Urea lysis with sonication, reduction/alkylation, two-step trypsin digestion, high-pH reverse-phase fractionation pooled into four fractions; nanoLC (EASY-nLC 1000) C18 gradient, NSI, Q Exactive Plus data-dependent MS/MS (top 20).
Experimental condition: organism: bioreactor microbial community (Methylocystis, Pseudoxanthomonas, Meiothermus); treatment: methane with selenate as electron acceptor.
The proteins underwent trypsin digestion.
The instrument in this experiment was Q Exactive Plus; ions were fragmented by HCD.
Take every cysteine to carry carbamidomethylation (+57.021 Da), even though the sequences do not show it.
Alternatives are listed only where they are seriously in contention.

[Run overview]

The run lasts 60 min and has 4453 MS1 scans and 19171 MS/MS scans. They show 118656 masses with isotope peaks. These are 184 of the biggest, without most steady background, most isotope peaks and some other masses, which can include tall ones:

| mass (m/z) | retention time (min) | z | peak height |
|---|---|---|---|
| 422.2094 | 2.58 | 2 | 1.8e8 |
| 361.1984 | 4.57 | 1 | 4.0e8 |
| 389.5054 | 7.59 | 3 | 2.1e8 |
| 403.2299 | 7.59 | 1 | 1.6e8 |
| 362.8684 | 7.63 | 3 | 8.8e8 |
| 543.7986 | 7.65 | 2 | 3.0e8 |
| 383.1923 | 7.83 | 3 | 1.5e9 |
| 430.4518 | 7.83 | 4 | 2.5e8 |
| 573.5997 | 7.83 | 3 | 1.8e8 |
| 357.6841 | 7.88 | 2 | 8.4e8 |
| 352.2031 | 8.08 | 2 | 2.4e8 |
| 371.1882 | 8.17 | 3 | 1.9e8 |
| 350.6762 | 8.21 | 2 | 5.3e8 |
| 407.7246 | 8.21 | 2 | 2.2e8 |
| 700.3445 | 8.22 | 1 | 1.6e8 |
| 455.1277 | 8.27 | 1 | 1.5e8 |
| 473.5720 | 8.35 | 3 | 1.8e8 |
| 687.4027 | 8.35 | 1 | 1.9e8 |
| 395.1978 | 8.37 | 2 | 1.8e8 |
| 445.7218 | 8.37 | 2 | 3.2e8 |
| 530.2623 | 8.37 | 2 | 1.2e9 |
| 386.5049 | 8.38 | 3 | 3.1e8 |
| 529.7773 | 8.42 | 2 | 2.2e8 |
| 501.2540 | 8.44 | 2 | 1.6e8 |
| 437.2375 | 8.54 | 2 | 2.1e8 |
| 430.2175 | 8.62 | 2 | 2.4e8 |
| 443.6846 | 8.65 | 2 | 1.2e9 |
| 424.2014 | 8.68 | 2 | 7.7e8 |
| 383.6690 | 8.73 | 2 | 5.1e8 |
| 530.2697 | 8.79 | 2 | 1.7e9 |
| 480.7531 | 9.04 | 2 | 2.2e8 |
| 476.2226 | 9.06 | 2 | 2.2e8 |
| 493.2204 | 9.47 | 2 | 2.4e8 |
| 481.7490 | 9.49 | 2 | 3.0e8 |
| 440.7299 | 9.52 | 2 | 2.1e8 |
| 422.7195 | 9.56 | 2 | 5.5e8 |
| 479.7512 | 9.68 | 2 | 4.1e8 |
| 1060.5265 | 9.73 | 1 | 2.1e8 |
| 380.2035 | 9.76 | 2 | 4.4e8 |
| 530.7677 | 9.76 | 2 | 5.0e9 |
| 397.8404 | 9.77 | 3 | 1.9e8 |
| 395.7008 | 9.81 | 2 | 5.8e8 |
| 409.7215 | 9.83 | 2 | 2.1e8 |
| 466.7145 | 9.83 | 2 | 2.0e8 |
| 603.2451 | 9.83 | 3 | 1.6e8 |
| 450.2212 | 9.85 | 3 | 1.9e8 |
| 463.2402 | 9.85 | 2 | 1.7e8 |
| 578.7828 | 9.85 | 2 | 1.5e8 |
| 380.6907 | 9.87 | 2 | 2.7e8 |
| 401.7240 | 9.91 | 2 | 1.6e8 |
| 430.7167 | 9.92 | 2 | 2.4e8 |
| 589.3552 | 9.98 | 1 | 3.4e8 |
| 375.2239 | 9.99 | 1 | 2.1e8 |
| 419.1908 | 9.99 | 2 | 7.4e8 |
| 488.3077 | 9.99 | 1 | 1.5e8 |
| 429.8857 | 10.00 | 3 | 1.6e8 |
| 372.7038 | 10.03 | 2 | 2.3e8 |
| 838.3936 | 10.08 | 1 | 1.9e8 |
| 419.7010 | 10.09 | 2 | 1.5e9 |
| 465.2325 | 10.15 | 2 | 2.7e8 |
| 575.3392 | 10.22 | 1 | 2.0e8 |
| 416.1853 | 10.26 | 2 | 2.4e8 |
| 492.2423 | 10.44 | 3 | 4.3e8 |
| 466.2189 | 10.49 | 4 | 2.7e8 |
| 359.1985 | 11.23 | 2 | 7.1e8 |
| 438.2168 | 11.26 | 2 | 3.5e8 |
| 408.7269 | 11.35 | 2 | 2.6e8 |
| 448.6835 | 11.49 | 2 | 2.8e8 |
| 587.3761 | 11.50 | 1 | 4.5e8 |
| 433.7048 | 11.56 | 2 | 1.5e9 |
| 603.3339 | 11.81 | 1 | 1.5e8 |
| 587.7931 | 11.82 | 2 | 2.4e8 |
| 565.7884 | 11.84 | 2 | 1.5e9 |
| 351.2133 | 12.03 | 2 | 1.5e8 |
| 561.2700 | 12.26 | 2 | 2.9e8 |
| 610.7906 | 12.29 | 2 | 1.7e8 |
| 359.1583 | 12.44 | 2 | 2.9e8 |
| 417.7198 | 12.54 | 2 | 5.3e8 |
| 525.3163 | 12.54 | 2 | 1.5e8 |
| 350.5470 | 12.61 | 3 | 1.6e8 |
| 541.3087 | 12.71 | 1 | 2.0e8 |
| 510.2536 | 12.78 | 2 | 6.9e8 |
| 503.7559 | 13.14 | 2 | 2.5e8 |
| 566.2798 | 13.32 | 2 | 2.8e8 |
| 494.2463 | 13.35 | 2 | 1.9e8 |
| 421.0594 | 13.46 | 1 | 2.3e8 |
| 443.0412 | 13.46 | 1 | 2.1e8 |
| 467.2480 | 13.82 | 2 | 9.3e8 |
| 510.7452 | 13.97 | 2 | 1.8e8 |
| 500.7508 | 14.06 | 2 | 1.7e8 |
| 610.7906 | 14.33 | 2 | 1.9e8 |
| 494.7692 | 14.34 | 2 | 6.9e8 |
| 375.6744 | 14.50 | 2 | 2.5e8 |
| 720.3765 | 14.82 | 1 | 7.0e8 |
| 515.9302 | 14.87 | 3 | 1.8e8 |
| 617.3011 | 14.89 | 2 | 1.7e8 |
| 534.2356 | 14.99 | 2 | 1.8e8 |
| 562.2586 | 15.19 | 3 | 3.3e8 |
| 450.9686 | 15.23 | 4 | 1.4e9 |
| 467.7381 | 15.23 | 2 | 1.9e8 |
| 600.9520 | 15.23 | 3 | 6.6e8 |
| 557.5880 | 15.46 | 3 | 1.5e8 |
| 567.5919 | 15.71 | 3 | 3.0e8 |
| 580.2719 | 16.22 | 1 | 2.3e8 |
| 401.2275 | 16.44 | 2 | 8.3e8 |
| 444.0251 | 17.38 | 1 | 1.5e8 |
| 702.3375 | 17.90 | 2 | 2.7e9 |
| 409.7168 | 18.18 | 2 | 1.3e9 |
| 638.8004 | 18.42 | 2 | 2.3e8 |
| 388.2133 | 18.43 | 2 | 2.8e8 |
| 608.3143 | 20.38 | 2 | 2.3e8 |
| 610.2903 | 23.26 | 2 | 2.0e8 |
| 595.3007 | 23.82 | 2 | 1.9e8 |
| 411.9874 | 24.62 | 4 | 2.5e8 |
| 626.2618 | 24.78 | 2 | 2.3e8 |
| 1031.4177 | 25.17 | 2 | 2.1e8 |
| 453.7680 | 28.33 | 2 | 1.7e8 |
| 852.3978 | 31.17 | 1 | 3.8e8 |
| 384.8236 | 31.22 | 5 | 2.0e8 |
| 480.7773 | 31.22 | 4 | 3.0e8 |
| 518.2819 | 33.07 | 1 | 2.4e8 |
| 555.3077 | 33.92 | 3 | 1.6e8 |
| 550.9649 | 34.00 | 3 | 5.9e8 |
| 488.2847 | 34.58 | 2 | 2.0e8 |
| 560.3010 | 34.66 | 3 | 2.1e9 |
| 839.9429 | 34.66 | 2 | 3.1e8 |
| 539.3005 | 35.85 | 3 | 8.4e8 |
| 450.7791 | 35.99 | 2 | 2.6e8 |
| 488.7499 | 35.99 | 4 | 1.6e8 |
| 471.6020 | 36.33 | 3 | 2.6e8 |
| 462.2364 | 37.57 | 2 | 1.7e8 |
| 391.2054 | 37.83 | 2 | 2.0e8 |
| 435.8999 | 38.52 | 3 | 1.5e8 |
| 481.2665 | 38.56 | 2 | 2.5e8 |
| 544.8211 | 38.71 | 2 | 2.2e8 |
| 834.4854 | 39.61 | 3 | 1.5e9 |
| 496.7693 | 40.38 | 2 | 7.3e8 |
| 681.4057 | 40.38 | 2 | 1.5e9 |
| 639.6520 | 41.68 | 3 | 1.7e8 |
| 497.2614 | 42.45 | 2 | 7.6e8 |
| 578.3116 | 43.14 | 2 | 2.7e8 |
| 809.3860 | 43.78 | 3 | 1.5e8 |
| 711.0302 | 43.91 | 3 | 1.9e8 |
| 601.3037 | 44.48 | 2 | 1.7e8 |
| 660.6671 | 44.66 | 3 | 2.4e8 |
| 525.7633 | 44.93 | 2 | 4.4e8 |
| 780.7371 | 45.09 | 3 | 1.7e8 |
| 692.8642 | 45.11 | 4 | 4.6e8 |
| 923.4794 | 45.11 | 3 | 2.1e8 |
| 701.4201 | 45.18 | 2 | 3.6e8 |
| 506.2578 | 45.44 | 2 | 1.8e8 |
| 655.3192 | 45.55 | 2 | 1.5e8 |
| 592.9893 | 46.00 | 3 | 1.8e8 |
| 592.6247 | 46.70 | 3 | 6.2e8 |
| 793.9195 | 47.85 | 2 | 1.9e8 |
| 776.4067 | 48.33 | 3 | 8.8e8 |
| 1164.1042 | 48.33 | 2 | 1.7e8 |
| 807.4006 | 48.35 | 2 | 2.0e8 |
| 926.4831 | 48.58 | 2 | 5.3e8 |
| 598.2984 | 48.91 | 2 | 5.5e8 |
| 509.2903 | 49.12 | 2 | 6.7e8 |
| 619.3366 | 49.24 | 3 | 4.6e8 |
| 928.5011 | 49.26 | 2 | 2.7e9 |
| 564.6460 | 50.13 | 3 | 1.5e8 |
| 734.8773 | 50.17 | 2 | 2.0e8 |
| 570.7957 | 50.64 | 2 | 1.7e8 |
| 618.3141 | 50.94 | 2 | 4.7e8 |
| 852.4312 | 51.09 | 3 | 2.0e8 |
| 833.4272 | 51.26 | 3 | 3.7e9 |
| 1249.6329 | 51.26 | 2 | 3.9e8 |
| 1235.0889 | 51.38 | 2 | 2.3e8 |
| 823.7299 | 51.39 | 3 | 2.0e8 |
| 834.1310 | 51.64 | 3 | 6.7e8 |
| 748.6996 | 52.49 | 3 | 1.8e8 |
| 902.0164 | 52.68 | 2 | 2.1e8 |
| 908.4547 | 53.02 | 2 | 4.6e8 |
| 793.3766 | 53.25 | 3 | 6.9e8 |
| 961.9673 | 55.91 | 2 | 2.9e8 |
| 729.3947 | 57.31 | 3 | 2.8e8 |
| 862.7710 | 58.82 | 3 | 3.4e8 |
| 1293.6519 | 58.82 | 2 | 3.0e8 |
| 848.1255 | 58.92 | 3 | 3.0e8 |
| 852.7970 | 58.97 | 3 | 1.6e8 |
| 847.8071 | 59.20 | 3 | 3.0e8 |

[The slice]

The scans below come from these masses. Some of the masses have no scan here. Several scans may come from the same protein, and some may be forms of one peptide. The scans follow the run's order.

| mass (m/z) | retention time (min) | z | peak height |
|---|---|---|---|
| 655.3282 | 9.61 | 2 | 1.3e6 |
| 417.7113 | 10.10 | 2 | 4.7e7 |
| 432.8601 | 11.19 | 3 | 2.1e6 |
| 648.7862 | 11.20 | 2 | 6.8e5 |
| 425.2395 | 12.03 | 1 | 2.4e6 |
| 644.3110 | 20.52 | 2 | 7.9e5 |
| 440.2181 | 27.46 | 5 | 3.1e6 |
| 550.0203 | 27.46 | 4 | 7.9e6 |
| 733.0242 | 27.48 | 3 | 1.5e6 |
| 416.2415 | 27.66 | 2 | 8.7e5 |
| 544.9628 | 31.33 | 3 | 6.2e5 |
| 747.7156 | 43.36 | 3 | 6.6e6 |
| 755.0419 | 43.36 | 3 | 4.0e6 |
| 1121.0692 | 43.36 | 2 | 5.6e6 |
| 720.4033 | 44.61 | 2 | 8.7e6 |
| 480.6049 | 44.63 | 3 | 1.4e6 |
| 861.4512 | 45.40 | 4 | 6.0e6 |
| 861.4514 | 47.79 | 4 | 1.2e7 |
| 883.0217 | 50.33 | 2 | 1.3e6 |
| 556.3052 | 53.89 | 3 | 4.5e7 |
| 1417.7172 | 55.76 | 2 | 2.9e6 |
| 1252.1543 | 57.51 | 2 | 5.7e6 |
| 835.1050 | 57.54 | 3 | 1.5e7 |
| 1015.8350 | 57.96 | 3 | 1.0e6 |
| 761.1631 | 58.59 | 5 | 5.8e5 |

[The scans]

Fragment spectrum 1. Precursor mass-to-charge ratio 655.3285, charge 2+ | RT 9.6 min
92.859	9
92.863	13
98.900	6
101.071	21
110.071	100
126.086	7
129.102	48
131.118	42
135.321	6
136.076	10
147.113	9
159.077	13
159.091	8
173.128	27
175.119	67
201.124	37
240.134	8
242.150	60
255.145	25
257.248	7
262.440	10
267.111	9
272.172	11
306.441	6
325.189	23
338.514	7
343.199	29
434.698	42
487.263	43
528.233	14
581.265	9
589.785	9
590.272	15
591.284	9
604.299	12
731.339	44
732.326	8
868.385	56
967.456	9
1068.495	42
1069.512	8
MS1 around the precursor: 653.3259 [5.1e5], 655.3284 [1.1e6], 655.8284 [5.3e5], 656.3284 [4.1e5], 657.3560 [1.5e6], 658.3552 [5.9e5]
Leading candidate: IQTVHEDTNPR
Estimated confidence: 99%
From: Carbamoyltransferase (nolO, A0A9W6GU06, Methylocystis echinoides)
Annotation:
- Imm-Q, 101.071
- Imm-H, 110.071
- int(TV-CO), 173.128
- y1, 175.119
- int(TV), 201.124
- b2, 242.150
- y2-NH3, 255.145
- int(HE), 267.111
- y2, 272.172
- b3-H2O, 325.189
- b3, 343.199
- y7 2+, 434.698
- y4, 487.263
- y10-H2O 2+, 589.785
- y10-NH3 2+, 590.272
- y6, 731.339
- y7, 868.385
- y8, 967.456
- y9, 1068.495

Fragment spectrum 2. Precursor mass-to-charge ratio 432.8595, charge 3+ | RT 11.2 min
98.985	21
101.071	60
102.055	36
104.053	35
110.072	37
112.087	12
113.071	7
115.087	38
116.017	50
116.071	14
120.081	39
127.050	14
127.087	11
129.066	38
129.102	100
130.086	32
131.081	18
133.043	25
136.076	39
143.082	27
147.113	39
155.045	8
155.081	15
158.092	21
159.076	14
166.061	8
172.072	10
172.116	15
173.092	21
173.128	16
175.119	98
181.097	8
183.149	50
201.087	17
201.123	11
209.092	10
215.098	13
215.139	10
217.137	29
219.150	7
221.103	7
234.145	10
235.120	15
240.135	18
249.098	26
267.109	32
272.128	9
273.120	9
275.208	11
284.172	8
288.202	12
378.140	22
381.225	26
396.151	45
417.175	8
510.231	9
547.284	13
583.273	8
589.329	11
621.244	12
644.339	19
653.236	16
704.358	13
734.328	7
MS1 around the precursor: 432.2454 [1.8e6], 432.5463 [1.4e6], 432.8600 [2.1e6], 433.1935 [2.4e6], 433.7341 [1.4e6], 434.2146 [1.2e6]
Leading candidate: EHEPCPIGSDR
Estimated confidence: 99%
From: S-methyl-5'-thioadenosine phosphorylase (mtnP, A0A3G8M640, Methylocystis rosea)
Annotation:
- a1, 102.055
- Imm-H, 110.072
- Imm-R-NH3, 112.087
- Imm-C(cam), 133.043
- y1-NH3, 158.092
- y1, 175.119
- y4-NH3 2+, 209.092
- b2-H2O, 249.098
- b2, 267.109
- y2-NH3, 273.120
- b3-H2O, 378.140
- b3, 396.151
- y4-NH3, 417.175
- y5, 547.284
- y6, 644.339
- b5, 653.236

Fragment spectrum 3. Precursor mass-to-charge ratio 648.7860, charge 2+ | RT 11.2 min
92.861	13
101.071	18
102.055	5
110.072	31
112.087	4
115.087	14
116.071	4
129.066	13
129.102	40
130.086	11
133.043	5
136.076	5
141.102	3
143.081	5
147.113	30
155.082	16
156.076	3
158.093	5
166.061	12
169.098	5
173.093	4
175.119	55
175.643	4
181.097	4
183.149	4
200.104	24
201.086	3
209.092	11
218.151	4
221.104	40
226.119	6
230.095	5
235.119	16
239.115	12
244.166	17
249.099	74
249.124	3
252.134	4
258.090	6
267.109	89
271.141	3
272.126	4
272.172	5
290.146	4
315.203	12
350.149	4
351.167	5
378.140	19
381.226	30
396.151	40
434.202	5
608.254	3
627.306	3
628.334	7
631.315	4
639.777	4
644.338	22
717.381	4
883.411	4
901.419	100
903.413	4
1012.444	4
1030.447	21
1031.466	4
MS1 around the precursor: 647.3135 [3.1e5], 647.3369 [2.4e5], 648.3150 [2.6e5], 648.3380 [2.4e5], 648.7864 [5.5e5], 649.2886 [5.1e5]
The same neutral mass as scan 2, at another charge and at about the same time. Shared peaks include scan 2's b2, b3, y1 and y6.
Leading candidate: EHEPCPIGSDR
Estimated confidence: 99%
From: S-methyl-5'-thioadenosine phosphorylase (mtnP, A0A3G8M640, Methylocystis rosea)
Annotation:
- a1, 102.055
- Imm-H, 110.072
- Imm-R-NH3, 112.087
- Imm-C(cam), 133.043
- y1-NH3, 158.093
- y1, 175.119
- int(PC-CO), 230.095
- a2, 239.115
- b2-H2O, 249.099
- int(PC), 258.090
- b2, 267.109
- y2, 290.146
- b3-H2O, 378.140
- b3, 396.151
- y4, 434.202
- y6-NH3, 627.306
- precursor-H2O 2+, 639.777
- y6, 644.338
- y8-H2O, 883.411
- y8, 901.419
- y9-H2O, 1012.444

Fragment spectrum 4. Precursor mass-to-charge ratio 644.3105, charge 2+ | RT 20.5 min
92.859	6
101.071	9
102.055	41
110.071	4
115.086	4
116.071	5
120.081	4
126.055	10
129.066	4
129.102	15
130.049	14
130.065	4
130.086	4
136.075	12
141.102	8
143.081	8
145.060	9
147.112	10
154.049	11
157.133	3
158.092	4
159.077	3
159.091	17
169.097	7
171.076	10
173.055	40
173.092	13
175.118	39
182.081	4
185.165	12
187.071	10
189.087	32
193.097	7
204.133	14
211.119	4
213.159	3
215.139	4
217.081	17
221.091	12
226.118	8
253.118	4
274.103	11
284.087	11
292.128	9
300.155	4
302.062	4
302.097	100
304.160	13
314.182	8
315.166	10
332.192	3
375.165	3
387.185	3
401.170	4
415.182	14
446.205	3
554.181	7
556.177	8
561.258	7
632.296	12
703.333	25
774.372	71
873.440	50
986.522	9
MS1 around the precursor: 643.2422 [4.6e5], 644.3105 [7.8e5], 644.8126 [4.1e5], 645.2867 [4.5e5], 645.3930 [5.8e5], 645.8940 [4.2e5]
Leading candidate: DGEIVAAAQEER
Estimated confidence: 99%
From: Carbamoyltransferase (nolO, A0A9W6GU06, Methylocystis echinoides)
Annotation:
- Imm-Q, 101.071
- Imm-E, 102.055
- int(AA-CO), 115.086
- int(AA), 143.081
- a2, 145.060
- y1-NH3, 158.092
- int(GE-CO), 159.077
- b2, 173.055
- y1, 175.118
- int(IV-CO), 185.165
- int(GE), 187.071
- int(IV), 213.159
- a3, 274.103
- b3-H2O, 284.087
- int(GEI), 300.155
- b3, 302.097
- y2, 304.160
- a4, 387.185
- b4, 415.182
- y4, 561.258
- y5, 632.296
- y6, 703.333
- y7, 774.372
- y8, 873.440
- y9, 986.522

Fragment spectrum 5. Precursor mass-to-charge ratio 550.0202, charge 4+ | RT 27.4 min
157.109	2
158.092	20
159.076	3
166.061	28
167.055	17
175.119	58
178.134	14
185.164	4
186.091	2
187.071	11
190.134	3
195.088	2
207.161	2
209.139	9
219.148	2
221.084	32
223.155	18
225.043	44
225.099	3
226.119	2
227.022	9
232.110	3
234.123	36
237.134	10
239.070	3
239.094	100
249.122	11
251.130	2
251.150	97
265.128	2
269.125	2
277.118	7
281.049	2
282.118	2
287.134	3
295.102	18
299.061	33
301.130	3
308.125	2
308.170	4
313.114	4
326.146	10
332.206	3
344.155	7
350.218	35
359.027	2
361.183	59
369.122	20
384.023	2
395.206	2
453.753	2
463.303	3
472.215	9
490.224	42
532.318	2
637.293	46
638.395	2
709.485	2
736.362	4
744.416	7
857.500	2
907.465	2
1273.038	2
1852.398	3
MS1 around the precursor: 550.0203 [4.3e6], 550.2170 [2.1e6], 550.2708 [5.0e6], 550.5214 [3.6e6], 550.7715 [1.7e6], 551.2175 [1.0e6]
Leading candidate: LHVLSHGLHYGSCVFEGER
Estimated confidence: 99%
From: Branched-chain-amino-acid aminotransferase (ilvE, A0A9W6GUX2, Methylocystis echinoides)
Annotation:
- y1-H2O, 157.109
- y1-NH3, 158.092
- int(EG-CO), 159.076
- y1, 175.119
- int(EG), 187.071
- int(HG), 195.088
- int(HV-CO), 209.139
- a2, 223.155
- int(SH), 225.099
- int(HV), 237.134
- int(FE-CO), 249.122
- b2, 251.150
- int(FE), 277.118
- int(SHG), 282.118
- y2-NH3, 287.134
- int(HY), 301.130
- int(YGS), 308.125
- int(HGL), 308.170
- b3-H2O, 332.206
- y3-NH3, 344.155
- b3, 350.218
- y3, 361.183
- int(LSHG), 395.206
- b4, 463.303
- y4-H2O, 472.215
- y4, 490.224
- y5, 637.293
- y6, 736.362
- b7, 744.416
- b8, 857.500

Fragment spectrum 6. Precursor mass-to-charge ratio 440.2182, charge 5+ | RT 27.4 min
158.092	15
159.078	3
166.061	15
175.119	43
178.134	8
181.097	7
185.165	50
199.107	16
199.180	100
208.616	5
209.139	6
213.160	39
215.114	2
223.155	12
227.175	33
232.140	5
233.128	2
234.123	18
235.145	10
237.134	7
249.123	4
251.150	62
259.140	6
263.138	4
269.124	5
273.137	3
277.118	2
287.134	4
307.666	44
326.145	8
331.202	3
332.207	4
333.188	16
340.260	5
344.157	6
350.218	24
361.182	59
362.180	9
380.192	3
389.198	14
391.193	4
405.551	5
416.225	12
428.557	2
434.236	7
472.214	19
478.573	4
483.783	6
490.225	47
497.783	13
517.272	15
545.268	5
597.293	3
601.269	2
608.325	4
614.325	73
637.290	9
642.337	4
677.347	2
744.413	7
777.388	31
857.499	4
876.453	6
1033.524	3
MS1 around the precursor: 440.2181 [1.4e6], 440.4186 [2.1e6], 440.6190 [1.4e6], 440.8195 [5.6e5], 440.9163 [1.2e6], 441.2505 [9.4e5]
Same neutral mass as scan 5, at another charge and at about the same time. Recurring here: that scan's b2, b3, b7, b8, y1, y3, y4 and y5.
Leading candidate: LHVLSHGLHYGSCVFEGER
Estimated confidence: 99%
From: Branched-chain-amino-acid aminotransferase (ilvE, A0A9W6GUX2, Methylocystis echinoides)
Annotation:
- y1-NH3, 158.092
- y1, 175.119
- y3 2+, 181.097
- a2, 223.155
- b2, 251.150
- y2-NH3, 287.134
- b3-H2O, 332.207
- y3-NH3, 344.157
- b3, 350.218
- y3, 361.182
- b11 3+, 405.551
- y4-H2O, 472.214
- y4, 490.225
- b9 2+, 497.783
- y5, 637.290
- b12-H2O 2+, 642.337
- b7, 744.413
- b8, 857.499

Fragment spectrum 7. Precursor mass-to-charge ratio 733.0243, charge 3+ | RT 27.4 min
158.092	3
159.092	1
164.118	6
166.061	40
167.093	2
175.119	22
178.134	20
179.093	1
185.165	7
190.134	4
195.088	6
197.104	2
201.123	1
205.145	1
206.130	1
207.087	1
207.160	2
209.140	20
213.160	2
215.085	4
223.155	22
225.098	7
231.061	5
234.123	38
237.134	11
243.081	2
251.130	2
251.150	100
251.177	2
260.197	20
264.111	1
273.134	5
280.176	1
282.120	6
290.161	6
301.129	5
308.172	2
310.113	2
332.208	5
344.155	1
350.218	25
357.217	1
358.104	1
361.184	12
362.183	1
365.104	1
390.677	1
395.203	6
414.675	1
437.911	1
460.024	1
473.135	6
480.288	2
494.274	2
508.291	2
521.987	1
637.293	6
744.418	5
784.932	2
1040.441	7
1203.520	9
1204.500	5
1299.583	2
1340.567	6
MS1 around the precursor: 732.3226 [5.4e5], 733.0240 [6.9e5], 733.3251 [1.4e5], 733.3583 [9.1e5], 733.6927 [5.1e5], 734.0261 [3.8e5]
Same neutral mass as scan 5, at another charge and at about the same time. Recurring here: scan 5's b2, b3, b7, y1, y3 and y5.
Leading candidate: LHVLSHGLHYGSCVFEGER
Estimated confidence: 99%
From: Branched-chain-amino-acid aminotransferase (ilvE, A0A9W6GUX2, Methylocystis echinoides)
Annotation:
- y1-NH3, 158.092
- int(HG-CO), 167.093
- y1, 175.119
- int(VL-CO), 185.165
- int(HG), 195.088
- int(SH-CO), 197.104
- int(LS), 201.123
- int(SH-H2O), 207.087
- int(HV-CO), 209.140
- int(VL), 213.160
- a2, 223.155
- int(SH), 225.098
- int(HV), 237.134
- b2, 251.150
- int(SHG-H2O), 264.111
- int(HY-CO), 273.134
- int(SHG), 282.120
- int(HY), 301.129
- int(HGL), 308.172
- b3-H2O, 332.208
- y3-NH3, 344.155
- b3, 350.218
- y3, 361.184
- int(LSHG), 395.203
- y5, 637.293
- b7, 744.418
- y9, 1040.441
- y10, 1203.520
- y11, 1340.567

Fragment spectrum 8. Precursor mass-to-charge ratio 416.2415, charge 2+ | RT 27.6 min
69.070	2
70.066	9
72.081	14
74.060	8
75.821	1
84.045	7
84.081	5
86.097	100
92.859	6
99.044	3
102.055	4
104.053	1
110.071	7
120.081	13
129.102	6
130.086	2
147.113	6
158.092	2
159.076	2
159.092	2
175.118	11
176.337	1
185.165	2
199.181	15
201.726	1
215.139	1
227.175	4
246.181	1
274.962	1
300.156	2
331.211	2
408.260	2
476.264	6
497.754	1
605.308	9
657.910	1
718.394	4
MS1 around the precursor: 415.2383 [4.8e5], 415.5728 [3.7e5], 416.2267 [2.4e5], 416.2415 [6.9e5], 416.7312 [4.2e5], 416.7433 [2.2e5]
Leading candidate: not identified

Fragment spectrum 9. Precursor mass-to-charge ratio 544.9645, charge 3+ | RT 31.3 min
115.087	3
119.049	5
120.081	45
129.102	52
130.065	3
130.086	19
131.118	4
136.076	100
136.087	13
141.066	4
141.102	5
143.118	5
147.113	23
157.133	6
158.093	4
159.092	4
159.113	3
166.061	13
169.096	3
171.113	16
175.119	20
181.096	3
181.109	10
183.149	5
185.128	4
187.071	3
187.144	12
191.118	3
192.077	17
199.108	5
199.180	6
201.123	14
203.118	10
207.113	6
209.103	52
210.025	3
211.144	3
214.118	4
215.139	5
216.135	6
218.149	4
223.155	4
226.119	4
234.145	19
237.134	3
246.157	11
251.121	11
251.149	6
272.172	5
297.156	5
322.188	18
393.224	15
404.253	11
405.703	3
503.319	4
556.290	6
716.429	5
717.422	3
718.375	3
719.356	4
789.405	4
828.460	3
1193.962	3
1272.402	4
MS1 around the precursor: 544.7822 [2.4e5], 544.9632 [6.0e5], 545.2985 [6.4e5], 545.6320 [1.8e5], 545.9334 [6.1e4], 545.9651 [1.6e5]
Leading candidate: AHIAYYPTGGVVGLSK
Estimated confidence: 98%
From: GTP cyclohydrolase 1 (folE_2, A0A9W6LRY3, Methylocystis echinoides)
Annotation:
- y1-H2O, 129.102
- y1-NH3, 130.086
- Imm-Y, 136.076
- int(GL-CO), 143.118
- y1, 147.113
- int(IA-CO), 157.133
- int(GL), 171.113
- int(PT-H2O), 181.096
- a2, 181.109
- int(IA), 185.128
- int(PT), 199.108
- int(LS), 201.123
- b2, 209.103
- int(GGV), 214.118
- y2-H2O, 216.135
- int(HI-CO), 223.155
- y2, 234.145
- int(HI), 251.149
- b3, 322.188
- b4, 393.224
- y4, 404.253
- y5, 503.319
- b5, 556.290
- y8, 716.429
- b6, 719.356

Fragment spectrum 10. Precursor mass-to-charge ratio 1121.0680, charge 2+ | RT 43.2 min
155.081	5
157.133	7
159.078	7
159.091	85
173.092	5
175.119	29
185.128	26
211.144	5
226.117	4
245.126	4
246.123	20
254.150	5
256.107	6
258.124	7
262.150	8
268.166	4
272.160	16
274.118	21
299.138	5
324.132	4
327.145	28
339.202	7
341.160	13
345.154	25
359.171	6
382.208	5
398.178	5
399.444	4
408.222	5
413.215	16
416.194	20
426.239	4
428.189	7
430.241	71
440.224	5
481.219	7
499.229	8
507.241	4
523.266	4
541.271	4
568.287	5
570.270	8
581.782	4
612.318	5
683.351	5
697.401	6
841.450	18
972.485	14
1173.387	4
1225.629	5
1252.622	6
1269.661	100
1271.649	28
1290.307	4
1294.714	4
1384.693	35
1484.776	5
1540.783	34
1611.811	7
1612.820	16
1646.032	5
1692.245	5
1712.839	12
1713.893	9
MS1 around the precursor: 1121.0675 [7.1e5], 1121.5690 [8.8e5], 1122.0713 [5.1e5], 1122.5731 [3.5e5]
Leading candidate: IASWATAGVDPSLMGSGPIPASR
Estimated confidence: 99%
From: Acetyl-CoA C-acetyltransferase (F7D13_03975, A0ABX6EH20, Methylocystis rosea)
Annotation:
- int(GP), 155.081
- a2, 157.133
- int(AS), 159.078
- Imm-W, 159.091
- int(AT), 173.092
- y1, 175.119
- b2, 185.128
- int(PI), 211.144
- y2-NH3, 245.126
- int(SW-CO), 246.123
- b3-H2O, 254.150
- int(SW-H2O), 256.107
- int(WA), 258.124
- y2, 262.150
- int(GPI), 268.166
- b3, 272.160
- int(SW), 274.118
- int(GSGP), 299.138
- int(ASW-H2O), 327.145
- int(WAT-H2O), 341.160
- int(ASW), 345.154
- int(WAT), 359.171
- y4-NH3, 413.215
- int(ASWA), 416.194
- y4, 430.241
- b4-H2O, 440.224
- b6-H2O, 612.318
- b7-H2O, 683.351
- y7, 697.401
- y9, 841.450
- b10, 972.485
- y13-NH3, 1252.622
- b13, 1269.661
- y14, 1384.693
- y16, 1540.783
- y17, 1611.811
- y18, 1712.839

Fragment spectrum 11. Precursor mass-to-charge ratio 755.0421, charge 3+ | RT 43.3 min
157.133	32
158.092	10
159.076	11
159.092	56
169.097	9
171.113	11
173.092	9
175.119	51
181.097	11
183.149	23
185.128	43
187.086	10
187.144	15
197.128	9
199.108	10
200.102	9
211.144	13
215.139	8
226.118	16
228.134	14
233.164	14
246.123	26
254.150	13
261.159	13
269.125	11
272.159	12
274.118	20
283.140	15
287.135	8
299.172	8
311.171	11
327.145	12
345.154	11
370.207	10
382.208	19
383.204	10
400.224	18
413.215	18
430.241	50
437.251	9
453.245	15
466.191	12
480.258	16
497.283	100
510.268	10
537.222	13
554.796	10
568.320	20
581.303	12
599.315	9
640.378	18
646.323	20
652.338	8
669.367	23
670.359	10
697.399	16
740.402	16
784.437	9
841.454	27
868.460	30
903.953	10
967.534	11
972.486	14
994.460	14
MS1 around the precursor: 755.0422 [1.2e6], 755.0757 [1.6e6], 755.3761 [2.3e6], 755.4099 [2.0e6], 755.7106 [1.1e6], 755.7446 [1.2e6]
Leading candidate: IASWATAGVDPSLMGSGPIPASR, carrying a sodium ion in place of a proton (+21.982 Da) at an undetermined site
Estimated confidence: 40%
Also possible: something unlisted, 60%
From: Acetyl-CoA C-acetyltransferase (F7D13_03975, A0ABX6EH20, Methylocystis rosea), if the peptide is right
Annotation:
- a2, 157.133
- y1-NH3, 158.092
- Imm-W, 159.092
- y1, 175.119
- b2, 185.128
- int(AGV), 228.134
- b3-H2O, 254.150
- b3, 272.159
- int(ASW-H2O), 327.145
- int(ASW), 345.154
- y4-NH3, 413.215
- y4, 430.241
- y6, 640.378
- y7, 697.399
- y8, 784.437
- y9, 841.454
- y10, 972.486
- b10, 994.460

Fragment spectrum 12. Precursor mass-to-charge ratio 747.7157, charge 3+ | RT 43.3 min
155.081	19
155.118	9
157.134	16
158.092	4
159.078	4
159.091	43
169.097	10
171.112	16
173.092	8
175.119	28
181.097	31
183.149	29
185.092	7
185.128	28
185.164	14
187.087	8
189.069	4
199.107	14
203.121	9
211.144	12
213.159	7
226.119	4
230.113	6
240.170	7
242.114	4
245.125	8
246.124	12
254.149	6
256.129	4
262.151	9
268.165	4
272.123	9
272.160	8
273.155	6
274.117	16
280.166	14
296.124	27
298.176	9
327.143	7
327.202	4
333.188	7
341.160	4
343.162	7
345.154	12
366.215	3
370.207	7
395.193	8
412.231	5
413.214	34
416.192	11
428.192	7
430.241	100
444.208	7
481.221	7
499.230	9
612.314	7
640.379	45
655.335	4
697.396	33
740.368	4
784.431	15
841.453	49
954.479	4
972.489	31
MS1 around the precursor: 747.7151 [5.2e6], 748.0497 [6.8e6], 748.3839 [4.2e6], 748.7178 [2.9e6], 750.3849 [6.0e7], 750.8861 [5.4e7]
The same neutral mass as scan 10, at another charge and at about the same time. The peaks in common include that scan's b2, b3, y1, y2, y4, y7 and y9.
Leading candidate: IASWATAGVDPSLMGSGPIPASR
Estimated confidence: 99%
From: Acetyl-CoA C-acetyltransferase (F7D13_03975, A0ABX6EH20, Methylocystis rosea)
Annotation:
- int(GP), 155.081
- a2, 157.134
- y1-NH3, 158.092
- int(AS), 159.078
- Imm-W, 159.091
- int(PA), 169.097
- int(AT), 173.092
- y1, 175.119
- int(PI-CO), 183.149
- int(PS), 185.092
- b2, 185.128
- int(MG), 189.069
- int(PI), 211.144
- int(TAG), 230.113
- int(SGP), 242.114
- y2-NH3, 245.125
- int(SW-CO), 246.124
- b3-H2O, 254.149
- int(PAS), 256.129
- y2, 262.151
- int(GPI), 268.165
- int(GVD), 272.123
- b3, 272.160
- int(SW), 274.117
- int(PSL-H2O), 280.166
- int(PSL), 298.176
- int(ASW-H2O), 327.143
- y3, 333.188
- int(AGVD), 343.162
- int(ASW), 345.154
- y4-H2O, 412.231
- y4-NH3, 413.214
- int(ASWA), 416.192
- y4, 430.241
- b6-H2O, 612.314
- y6, 640.379
- y7, 697.396
- b8-H2O, 740.368
- y8, 784.431
- y9, 841.453

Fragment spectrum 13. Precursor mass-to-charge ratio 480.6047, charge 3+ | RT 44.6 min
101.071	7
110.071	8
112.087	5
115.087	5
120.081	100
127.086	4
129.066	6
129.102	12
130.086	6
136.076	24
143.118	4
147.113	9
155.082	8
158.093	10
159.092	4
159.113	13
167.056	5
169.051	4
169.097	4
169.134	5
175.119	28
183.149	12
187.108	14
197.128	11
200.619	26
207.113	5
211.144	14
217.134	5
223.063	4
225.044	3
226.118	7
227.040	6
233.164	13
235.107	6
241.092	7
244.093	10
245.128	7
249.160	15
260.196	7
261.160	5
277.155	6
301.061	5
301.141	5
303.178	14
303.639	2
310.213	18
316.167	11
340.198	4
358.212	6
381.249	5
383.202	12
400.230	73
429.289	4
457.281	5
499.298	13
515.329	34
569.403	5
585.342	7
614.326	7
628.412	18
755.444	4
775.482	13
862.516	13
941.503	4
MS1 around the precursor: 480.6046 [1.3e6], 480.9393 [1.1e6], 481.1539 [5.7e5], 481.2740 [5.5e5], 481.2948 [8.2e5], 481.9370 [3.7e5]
Leading candidate: FPLVAGLGADVPGAR
Estimated confidence: 99%
From: Tungsten-containing formylmethanofuran dehydrogenase subunit B (LMG27198_18080, A0A9W6GTM7, Methylocystis echinoides)
Annotation:
- int(AG-CO), 101.071
- Imm-R-NH3, 112.087
- Imm-F, 120.081
- int(PG-CO), 127.086
- int(AG), 129.066
- int(PG), 155.082
- y1-NH3, 158.093
- int(VP-CO), 169.134
- y1, 175.119
- int(PL-CO), 183.149
- int(VP), 197.128
- y4 2+, 200.619
- int(PL), 211.144
- a2, 217.134
- int(PGA), 226.118
- int(GAD), 244.093
- b2, 245.128
- y3, 303.178
- int(PLV), 310.213
- b3-H2O, 340.198
- b3, 358.212
- int(PLVA), 381.249
- y4-NH3, 383.202
- y4, 400.230
- a4, 429.289
- b4, 457.281
- y5, 499.298
- b6, 585.342
- y6, 614.326
- b8, 755.444
- b10, 941.503

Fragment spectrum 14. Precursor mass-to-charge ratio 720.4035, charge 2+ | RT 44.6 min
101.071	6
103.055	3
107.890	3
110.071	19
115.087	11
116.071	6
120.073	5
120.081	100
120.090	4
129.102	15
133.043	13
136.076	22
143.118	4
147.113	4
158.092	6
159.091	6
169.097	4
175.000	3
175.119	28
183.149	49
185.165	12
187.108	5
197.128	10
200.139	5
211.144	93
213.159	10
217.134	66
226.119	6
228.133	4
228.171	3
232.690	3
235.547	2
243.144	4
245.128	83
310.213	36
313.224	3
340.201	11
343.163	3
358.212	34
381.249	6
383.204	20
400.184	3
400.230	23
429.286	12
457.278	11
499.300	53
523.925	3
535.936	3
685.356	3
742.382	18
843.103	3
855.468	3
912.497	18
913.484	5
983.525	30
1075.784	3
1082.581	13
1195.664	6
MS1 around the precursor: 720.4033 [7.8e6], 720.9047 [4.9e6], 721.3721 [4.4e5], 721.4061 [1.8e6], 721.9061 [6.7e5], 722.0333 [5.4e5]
The same neutral mass as scan 13, in a different charge state and at about the same time. The peaks in common include that scan's b2, b3, b4, y1, y4 and y5.
Leading candidate: FPLVAGLGADVPGAR
Estimated confidence: 99%
From: Tungsten-containing formylmethanofuran dehydrogenase subunit B (LMG27198_18080, A0A9W6GTM7, Methylocystis echinoides)
Annotation:
- Imm-F, 120.081
- y1-NH3, 158.092
- y1, 175.119
- int(PL-CO), 183.149
- int(LV-CO), 185.165
- int(VP), 197.128
- int(PL), 211.144
- int(LV), 213.159
- a2, 217.134
- int(PGA), 226.119
- int(VAG), 228.133
- b2, 245.128
- int(PLV), 310.213
- b3-H2O, 340.201
- int(GADV), 343.163
- b3, 358.212
- int(PLVA), 381.249
- y4-NH3, 383.204
- y4, 400.230
- a4, 429.286
- b4, 457.278
- y5, 499.300
- y7, 685.356
- y8, 742.382
- y9, 855.468
- y10, 912.497
- y11, 983.525
- y12, 1082.581
- y13, 1195.664

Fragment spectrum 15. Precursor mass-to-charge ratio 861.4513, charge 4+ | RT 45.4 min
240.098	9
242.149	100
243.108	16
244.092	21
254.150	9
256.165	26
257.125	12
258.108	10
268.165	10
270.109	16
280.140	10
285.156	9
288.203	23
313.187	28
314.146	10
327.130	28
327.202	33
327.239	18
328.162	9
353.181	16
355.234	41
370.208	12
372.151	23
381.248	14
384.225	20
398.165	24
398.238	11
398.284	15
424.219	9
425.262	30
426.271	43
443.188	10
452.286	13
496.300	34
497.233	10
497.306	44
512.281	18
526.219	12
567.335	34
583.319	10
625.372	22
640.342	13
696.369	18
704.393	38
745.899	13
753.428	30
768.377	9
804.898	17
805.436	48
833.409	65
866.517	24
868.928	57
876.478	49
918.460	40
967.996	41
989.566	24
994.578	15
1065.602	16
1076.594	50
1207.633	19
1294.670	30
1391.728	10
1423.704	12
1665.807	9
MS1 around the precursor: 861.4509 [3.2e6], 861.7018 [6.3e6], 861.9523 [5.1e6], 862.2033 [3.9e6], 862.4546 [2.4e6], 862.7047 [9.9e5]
Leading candidate: AVALAAQQIQAGDASIIVAGGQ(-nh3)ESMSLAPHASQLR
Estimated confidence: 15%
Also possible: AVALAAQQIQAGDASIIVAGGQESMSLAPHASQ(-nh3)LR, 15%; something unlisted, 70%
The peaks do not settle the modification site.
From: Acetyl-CoA C-acetyltransferase (F7D13_03975, A0ABX6EH20, Methylocystis rosea), if the peptide is right
Annotation (first sequence):
- b3, 242.149
- int(AGD), 244.092
- int(ALA), 256.165
- int(QAG), 257.125
- int(VAGG), 285.156
- y2, 288.203
- int(IQA), 313.187
- int(ALAA), 327.202
- a4, 327.239
- int(AQQ), 328.162
- b4, 355.234
- int(QQI), 370.208
- int(QAGD), 372.151
- int(LAAQ), 384.225
- b5, 426.271
- b6, 497.306
- b7, 625.372
- y12-H2O 2+, 640.342
- b8, 753.428
- b9, 866.517
- y19 2+, 967.996
- b10, 994.578
- b11, 1065.602

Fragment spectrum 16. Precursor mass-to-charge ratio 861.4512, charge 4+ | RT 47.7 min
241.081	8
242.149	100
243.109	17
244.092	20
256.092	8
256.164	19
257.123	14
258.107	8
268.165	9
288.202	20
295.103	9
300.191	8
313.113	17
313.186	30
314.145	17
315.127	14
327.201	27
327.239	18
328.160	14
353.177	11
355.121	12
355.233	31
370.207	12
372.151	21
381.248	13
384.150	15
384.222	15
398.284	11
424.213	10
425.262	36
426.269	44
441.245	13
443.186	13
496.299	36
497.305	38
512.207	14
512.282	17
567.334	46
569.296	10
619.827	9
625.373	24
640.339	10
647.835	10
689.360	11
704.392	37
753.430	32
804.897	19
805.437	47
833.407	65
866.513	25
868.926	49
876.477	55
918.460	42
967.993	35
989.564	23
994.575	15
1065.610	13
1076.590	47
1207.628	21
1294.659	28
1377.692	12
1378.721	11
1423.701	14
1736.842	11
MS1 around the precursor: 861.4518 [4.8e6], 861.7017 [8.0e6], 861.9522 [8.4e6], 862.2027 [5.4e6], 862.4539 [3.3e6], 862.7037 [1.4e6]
Leading candidate: AVALAAQQIQAGDASIIVAGGQ(-nh3)ESMSLAPHASQLR
Estimated confidence: 15%
Also possible: AVALAAQQIQAGDASIIVAGGQESMSLAPHASQ(-nh3)LR, 15%; something unlisted, 70%
The peaks do not settle the modification site.
From: Acetyl-CoA C-acetyltransferase (F7D13_03975, A0ABX6EH20, Methylocystis rosea), if the peptide is right
Annotation (first sequence):
- b3, 242.149
- int(AGD), 244.092
- int(ALA), 256.164
- int(QAG), 257.123
- y2, 288.202
- int(IQA), 313.186
- int(ALAA), 327.201
- a4, 327.239
- int(AQQ), 328.160
- b4, 355.233
- int(QQI), 370.207
- int(QAGD), 372.151
- int(LAAQ), 384.222
- b5, 426.269
- int(AQQI), 441.245
- b6, 497.305
- b7, 625.373
- y12-H2O 2+, 640.339
- b8, 753.430
- b9, 866.513
- y19 2+, 967.993
- b10, 994.575
- b11, 1065.610
- b15-H2O, 1377.692
- b15-NH3, 1378.721

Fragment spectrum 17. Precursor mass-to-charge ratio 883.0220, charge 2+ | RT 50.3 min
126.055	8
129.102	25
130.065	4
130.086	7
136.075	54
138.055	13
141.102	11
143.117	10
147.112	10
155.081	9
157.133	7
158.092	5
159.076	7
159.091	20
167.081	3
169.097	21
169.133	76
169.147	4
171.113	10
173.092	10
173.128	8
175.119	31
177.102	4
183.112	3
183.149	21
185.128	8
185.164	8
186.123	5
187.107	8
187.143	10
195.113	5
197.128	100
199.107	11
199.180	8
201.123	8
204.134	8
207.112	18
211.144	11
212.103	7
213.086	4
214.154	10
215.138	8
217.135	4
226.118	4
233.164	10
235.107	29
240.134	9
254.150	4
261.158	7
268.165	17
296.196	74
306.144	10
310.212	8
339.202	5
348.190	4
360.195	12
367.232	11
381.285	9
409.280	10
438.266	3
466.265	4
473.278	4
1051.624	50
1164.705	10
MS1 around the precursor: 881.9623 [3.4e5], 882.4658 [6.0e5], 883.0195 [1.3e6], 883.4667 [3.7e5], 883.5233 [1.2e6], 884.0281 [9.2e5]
Leading candidate: YAAPVVLPPTVAILGAGR
Estimated confidence: 60%
Also possible: something unlisted, 40%
From: Dihydrolipoamide acetyltransferase component of pyruvate dehydrogenase complex (LMG27198_08880, A0A9W6LQZ9, Methylocystis echinoides), if the peptide is right
Annotation:
- Imm-Y, 136.075
- y1-NH3, 158.092
- y1, 175.119
- a2, 207.112
- b2, 235.107
- int(AAP), 240.134
- int(APV), 268.165
- int(PVV), 296.196
- b3, 306.144
- int(VLP), 310.212
- int(AAPV), 339.202
- y4, 360.195
- int(APVV), 367.232
- int(PVVL), 409.280
- int(PPTVA), 466.265
- y5, 473.278
- y11, 1051.624
- y12, 1164.705

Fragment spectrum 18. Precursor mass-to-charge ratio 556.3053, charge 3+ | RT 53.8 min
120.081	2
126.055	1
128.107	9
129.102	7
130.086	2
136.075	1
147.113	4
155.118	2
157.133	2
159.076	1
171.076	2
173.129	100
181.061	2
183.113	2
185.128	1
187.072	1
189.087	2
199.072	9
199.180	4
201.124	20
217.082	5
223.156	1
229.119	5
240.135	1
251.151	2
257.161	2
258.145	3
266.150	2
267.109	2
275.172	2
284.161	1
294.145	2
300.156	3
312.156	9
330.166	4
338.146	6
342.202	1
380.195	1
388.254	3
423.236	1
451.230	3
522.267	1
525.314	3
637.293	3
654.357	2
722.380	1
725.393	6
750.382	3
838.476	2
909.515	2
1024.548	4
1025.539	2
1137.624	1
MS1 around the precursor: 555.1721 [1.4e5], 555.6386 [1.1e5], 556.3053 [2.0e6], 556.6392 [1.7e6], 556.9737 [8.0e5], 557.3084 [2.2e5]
Leading candidate: TVESLIDAIAEHIQK
Estimated confidence: 99%
From: Carrier domain-containing protein (LMG27198_08580, A0A9W6LQY8, Methylocystis echinoides)
Annotation:
- y1-H2O, 129.102
- y1-NH3, 130.086
- y1, 147.113
- int(AI-CO), 157.133
- int(DA-CO), 159.076
- a2, 173.129
- b2-H2O, 183.113
- int(AI), 185.128
- int(DA), 187.072
- int(ES-CO), 189.087
- int(ES-H2O), 199.072
- b2, 201.124
- int(ES), 217.082
- int(HI-CO), 223.156
- int(VE), 229.119
- int(HI), 251.151
- y2-H2O, 257.161
- y2-NH3, 258.145
- int(EH), 267.109
- y2, 275.172
- int(IDA), 300.156
- b3-H2O, 312.156
- b3, 330.166
- int(AEH), 338.146
- int(LID), 342.202
- int(EHI), 380.195
- y3, 388.254
- int(IAEH), 451.230
- y4, 525.314
- y5, 654.357
- y6, 725.393
- y7, 838.476
- y8, 909.515
- y9, 1024.548
- y10, 1137.624

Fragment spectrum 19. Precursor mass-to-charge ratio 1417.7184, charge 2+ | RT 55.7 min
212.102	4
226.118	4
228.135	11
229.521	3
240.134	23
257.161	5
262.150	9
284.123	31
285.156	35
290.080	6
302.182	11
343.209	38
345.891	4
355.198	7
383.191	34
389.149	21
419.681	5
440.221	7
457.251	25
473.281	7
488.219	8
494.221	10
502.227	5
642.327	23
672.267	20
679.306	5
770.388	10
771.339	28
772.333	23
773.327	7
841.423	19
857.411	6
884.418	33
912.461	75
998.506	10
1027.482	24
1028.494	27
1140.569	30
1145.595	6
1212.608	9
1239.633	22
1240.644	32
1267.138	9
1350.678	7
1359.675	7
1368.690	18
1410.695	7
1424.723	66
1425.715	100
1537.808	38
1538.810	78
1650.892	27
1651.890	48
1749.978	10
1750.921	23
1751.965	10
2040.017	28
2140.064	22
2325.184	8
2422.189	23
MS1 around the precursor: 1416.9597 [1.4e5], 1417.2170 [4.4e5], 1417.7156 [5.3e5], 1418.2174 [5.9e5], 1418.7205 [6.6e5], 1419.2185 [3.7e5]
Leading candidate: ANVQPSEVN(deam)EVILGQVLDSAQGQNPAR
Estimated confidence: 65%
Also possible: ANVQPSEVNEVILGQ(deam)VLDSAQGQNPAR, 10%; something unlisted, 25%
From: Acetyl-CoA C-acetyltransferase (F7D13_03975, A0ABX6EH20, Methylocystis rosea), if the peptide is right
Annotation (first sequence):
- a3, 257.161
- b3, 285.156
- y3, 343.209
- y4-NH3, 440.221
- y4, 457.251
- y6, 642.327
- y7, 770.388
- y8, 841.423
- y24-NH3 2+, 1267.138
- y22, 2325.184
- y23, 2422.189

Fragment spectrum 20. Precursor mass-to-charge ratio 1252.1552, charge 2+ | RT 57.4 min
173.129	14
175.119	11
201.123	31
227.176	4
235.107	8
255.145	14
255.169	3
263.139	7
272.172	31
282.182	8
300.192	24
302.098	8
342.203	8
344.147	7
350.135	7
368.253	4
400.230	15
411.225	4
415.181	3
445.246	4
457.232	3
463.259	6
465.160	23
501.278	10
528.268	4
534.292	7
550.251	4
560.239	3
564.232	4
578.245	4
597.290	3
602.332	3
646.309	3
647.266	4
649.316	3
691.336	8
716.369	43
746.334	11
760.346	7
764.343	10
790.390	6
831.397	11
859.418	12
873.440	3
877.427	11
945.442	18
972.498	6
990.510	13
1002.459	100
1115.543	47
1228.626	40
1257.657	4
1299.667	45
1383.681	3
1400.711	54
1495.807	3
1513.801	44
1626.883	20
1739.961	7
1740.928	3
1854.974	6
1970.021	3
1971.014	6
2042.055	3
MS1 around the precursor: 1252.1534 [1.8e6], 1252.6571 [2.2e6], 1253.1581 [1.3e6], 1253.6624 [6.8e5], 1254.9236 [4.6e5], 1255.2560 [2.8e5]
Leading candidate: SLVYADDLLLTALIGNDNTTGAPR
Estimated confidence: 75%
Also possible: something unlisted, 25%
Annotation:
- a2, 173.129
- y1, 175.119
- b2, 201.123
- int(LL), 227.176
- int(YA), 235.107
- y2-NH3, 255.145
- int(VY), 263.139
- y2, 272.172
- b3-H2O, 282.182
- b3, 300.192
- int(ADD), 302.098
- int(DLL), 342.203
- int(DDL), 344.147
- int(YAD), 350.135
- y4, 400.230
- int(ADDL), 415.181
- b4-H2O, 445.246
- int(DDLL), 457.232
- b4, 463.259
- int(YADD), 465.160
- y5, 501.278
- b5, 534.292
- y6, 602.332
- b6, 649.316
- y7, 716.369
- b7-H2O, 746.334
- b7, 764.343
- y8, 831.397
- b8-H2O, 859.418
- b8, 877.427
- y9, 945.442
- b9-H2O, 972.498
- b9, 990.510
- y10, 1002.459
- y11, 1115.543
- y12, 1228.626
- y13, 1299.667
- y14-NH3, 1383.681
- y14, 1400.711
- y15, 1513.801
- y16, 1626.883
- y17, 1739.961
- y18, 1854.974
- y19, 1970.021
- y19 isotope, 1971.014

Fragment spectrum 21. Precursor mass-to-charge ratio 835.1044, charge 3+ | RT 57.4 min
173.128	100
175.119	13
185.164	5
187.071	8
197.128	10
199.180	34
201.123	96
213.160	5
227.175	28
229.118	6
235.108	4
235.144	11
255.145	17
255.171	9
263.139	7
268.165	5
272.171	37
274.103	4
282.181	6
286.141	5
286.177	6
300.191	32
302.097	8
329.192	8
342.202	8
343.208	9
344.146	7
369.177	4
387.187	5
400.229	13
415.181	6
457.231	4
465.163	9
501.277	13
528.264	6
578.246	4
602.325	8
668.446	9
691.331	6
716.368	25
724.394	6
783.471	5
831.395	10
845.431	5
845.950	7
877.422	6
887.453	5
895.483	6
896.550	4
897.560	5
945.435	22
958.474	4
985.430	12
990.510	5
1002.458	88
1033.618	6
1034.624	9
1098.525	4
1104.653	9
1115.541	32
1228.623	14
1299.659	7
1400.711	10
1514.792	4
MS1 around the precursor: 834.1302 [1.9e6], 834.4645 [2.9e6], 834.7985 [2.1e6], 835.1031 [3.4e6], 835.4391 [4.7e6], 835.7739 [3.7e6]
Leading candidate: SLVYADDLLLTALIGNDNTTGAPR
Estimated confidence: 75%
Also possible: something unlisted, 25%
Annotation:
- a2, 173.128
- y1, 175.119
- int(LV-CO), 185.164
- int(AD), 187.071
- int(LL-CO), 199.180
- b2, 201.123
- int(LV), 213.160
- int(LL), 227.175
- int(DL), 229.118
- int(YA), 235.108
- int(VY-CO), 235.144
- y2-NH3, 255.145
- int(VY), 263.139
- int(LTA-H2O), 268.165
- y2, 272.171
- b3-H2O, 282.181
- int(LTA), 286.177
- b3, 300.191
- int(ADD), 302.097
- int(DLL), 342.202
- y3, 343.208
- int(DDL), 344.146
- y4, 400.229
- int(ADDL), 415.181
- int(DDLL), 457.231
- int(YADD), 465.163
- y5, 501.277
- y6, 602.325
- y7, 716.368
- y8, 831.395
- b8, 877.422
- y9, 945.435
- y10-NH3, 985.430
- b9, 990.510
- y10, 1002.458
- y11-NH3, 1098.525
- y11, 1115.541
- y12, 1228.623
- y13, 1299.659
- y14, 1400.711

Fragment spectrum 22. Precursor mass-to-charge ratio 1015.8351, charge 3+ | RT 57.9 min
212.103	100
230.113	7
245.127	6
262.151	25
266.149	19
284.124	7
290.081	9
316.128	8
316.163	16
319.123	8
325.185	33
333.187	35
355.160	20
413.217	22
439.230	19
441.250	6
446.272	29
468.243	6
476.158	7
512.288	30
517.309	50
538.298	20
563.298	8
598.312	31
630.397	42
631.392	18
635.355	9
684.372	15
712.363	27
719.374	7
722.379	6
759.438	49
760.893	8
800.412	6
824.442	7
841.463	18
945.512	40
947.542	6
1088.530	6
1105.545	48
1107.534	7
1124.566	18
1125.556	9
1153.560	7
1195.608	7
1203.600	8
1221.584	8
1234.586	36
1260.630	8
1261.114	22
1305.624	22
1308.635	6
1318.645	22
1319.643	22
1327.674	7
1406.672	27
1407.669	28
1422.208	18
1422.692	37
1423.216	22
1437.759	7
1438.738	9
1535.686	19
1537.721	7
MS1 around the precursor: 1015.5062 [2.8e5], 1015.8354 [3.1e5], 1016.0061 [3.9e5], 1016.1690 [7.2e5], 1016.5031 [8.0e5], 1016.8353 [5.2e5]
Leading candidate: AMPNLNVFRPADAIETAECWELALASR
Estimated confidence: 99%
From: Transketolase (tkt, A0A3G8M8T4, Methylocystis rosea)
Annotation:
- int(PN), 212.103
- y2-NH3, 245.127
- y2, 262.151
- int(PAD), 284.124
- int(EC), 290.081
- int(WE), 316.128
- y3-NH3, 316.163
- int(PNL), 325.185
- y3, 333.187
- int(PADA), 355.160
- int(PNLN), 439.230
- y4, 446.272
- int(PADAI), 468.243
- int(ECW), 476.158
- y5, 517.309
- int(PNLNV), 538.298
- y6, 630.397
- y7, 759.438
- y8, 945.512
- y9, 1105.545
- y20 2+, 1153.560
- y10, 1234.586
- y11, 1305.624
- y12, 1406.672
- y12 isotope, 1407.669
- y25 2+, 1422.208

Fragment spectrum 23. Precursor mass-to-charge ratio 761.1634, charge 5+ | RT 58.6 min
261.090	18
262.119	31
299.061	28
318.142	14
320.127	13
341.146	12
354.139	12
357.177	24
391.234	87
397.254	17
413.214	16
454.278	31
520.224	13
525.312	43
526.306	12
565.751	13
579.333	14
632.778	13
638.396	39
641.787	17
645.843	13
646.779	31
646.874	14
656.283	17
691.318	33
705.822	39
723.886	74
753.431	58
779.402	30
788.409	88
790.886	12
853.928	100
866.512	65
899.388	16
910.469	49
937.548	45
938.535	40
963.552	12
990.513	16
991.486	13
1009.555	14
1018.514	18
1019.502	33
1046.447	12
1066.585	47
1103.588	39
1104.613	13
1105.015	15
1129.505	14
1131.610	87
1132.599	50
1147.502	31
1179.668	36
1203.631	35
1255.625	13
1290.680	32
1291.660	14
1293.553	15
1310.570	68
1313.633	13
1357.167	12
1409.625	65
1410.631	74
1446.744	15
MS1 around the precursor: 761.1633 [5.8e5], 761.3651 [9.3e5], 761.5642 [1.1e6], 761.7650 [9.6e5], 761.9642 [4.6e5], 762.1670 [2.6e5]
Leading candidate: FGDDLVDHFTYVIAGDGCLMEGVSHEAIDLAGHLK
Estimated confidence: 99%
From: Transketolase (tkt, A0A3G8M8T4, Methylocystis rosea)
Annotation:
- int(ME), 261.090
- b3, 320.127
- int(SHE), 354.139
- int(IAGD), 357.177
- y3, 397.254
- y4, 454.278
- y5, 525.312
- y6, 638.396
- y12 2+, 645.843
- b11-H2O 2+, 646.779
- y14 2+, 723.886
- y7, 753.431
- y15-H2O 2+, 779.402
- y15 2+, 788.409
- y16 2+, 853.928
- y8, 866.512
- b8, 899.388
- y17 2+, 910.469
- y9, 937.548
- b9, 1046.447
- y10, 1066.585
- y21 2+, 1105.015
- b10-H2O, 1129.505
- b10, 1147.502
- y11, 1203.631
- y12, 1290.680
- b11, 1310.570
- b12, 1409.625
- b12 isotope, 1410.631
- y14, 1446.744

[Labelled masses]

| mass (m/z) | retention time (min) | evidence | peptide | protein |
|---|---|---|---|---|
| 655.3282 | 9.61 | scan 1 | IQTVHEDTNPR | nolO |
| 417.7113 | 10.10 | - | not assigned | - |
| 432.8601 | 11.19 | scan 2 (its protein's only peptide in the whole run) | EHEPCPIGSDR | mtnP (rests on one peptide) |
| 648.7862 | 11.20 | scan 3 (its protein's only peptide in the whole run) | EHEPCPIGSDR | mtnP (rests on one peptide) |
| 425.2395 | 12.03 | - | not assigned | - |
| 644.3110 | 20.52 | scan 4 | DGEIVAAAQEER | nolO |
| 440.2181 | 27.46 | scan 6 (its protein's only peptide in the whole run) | LHVLSHGLHYGSCVFEGER | ilvE (rests on one peptide) |
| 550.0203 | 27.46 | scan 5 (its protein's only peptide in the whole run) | LHVLSHGLHYGSCVFEGER | ilvE (rests on one peptide) |
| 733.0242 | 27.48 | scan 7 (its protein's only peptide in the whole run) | LHVLSHGLHYGSCVFEGER | ilvE (rests on one peptide) |
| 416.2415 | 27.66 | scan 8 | not assigned | - |
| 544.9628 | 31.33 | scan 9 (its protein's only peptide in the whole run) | AHIAYYPTGGVVGLSK | GTP cyclohydrolase 1 (A0A9W6LRY3) (rests on one peptide) |
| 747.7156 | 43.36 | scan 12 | IASWATAGVDPSLMGSGPIPASR | Acetyl-CoA C-acetyltransferase (A0ABX6EH20) |
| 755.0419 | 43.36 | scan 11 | IASWATAGVDPSLMGSGPIPASR with a sodium ion in place of a proton (+21.982 Da) (unlocalised) (only a guess) | Acetyl-CoA C-acetyltransferase (A0ABX6EH20), if the peptide is right |
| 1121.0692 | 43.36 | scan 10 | IASWATAGVDPSLMGSGPIPASR | Acetyl-CoA C-acetyltransferase (A0ABX6EH20) |
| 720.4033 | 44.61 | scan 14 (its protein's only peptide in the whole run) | FPLVAGLGADVPGAR | Tungsten-containing formylmethanofuran dehydrogenase subunit B (A0A9W6GTM7) (rests on one peptide) |
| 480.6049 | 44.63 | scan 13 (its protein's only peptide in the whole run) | FPLVAGLGADVPGAR | Tungsten-containing formylmethanofuran dehydrogenase subunit B (A0A9W6GTM7) (rests on one peptide) |
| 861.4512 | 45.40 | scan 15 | AVALAAQQIQAGDASIIVAGGQ(-nh3)ESMSLAPHASQLR (only a guess) | Acetyl-CoA C-acetyltransferase (A0ABX6EH20), if the peptide is right |
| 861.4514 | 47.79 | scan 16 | AVALAAQQIQAGDASIIVAGGQ(-nh3)ESMSLAPHASQLR (only a guess) | Acetyl-CoA C-acetyltransferase (A0ABX6EH20), if the peptide is right |
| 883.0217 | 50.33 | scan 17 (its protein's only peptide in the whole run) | YAAPVVLPPTVAILGAGR (uncertain) | Dihydrolipoamide acetyltransferase component of pyruvate dehydrogenase complex (A0A9W6LQZ9), if the peptide is right (rests on one peptide) |
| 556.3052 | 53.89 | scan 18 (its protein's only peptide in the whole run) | TVESLIDAIAEHIQK | Carrier domain-containing protein (A0A9W6LQY8) (rests on one peptide) |
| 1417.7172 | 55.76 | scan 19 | ANVQPSEVN(deam)EVILGQVLDSAQGQNPAR (uncertain) | Acetyl-CoA C-acetyltransferase (A0ABX6EH20), if the peptide is right |
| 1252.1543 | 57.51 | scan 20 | SLVYADDLLLTALIGNDNTTGAPR (uncertain) | - |
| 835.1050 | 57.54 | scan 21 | SLVYADDLLLTALIGNDNTTGAPR (uncertain) | - |
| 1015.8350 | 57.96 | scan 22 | AMPNLNVFRPADAIETAECWELALASR | tkt |
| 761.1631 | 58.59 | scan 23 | FGDDLVDHFTYVIAGDGCLMEGVSHEAIDLAGHLK | tkt |

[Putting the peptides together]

- Scans 1 and 4: 2 peptides of Carbamoyltransferase (nolO, A0A9W6GU06, Methylocystis echinoides). These scans cover residues 20-31 and 526-536 of its 611 residues.
- Scans 22 and 23: 2 peptides of Transketolase (tkt, A0A3G8M8T4, Methylocystis rosea). These scans cover residues 150-184 and 489-515 of its 667 residues.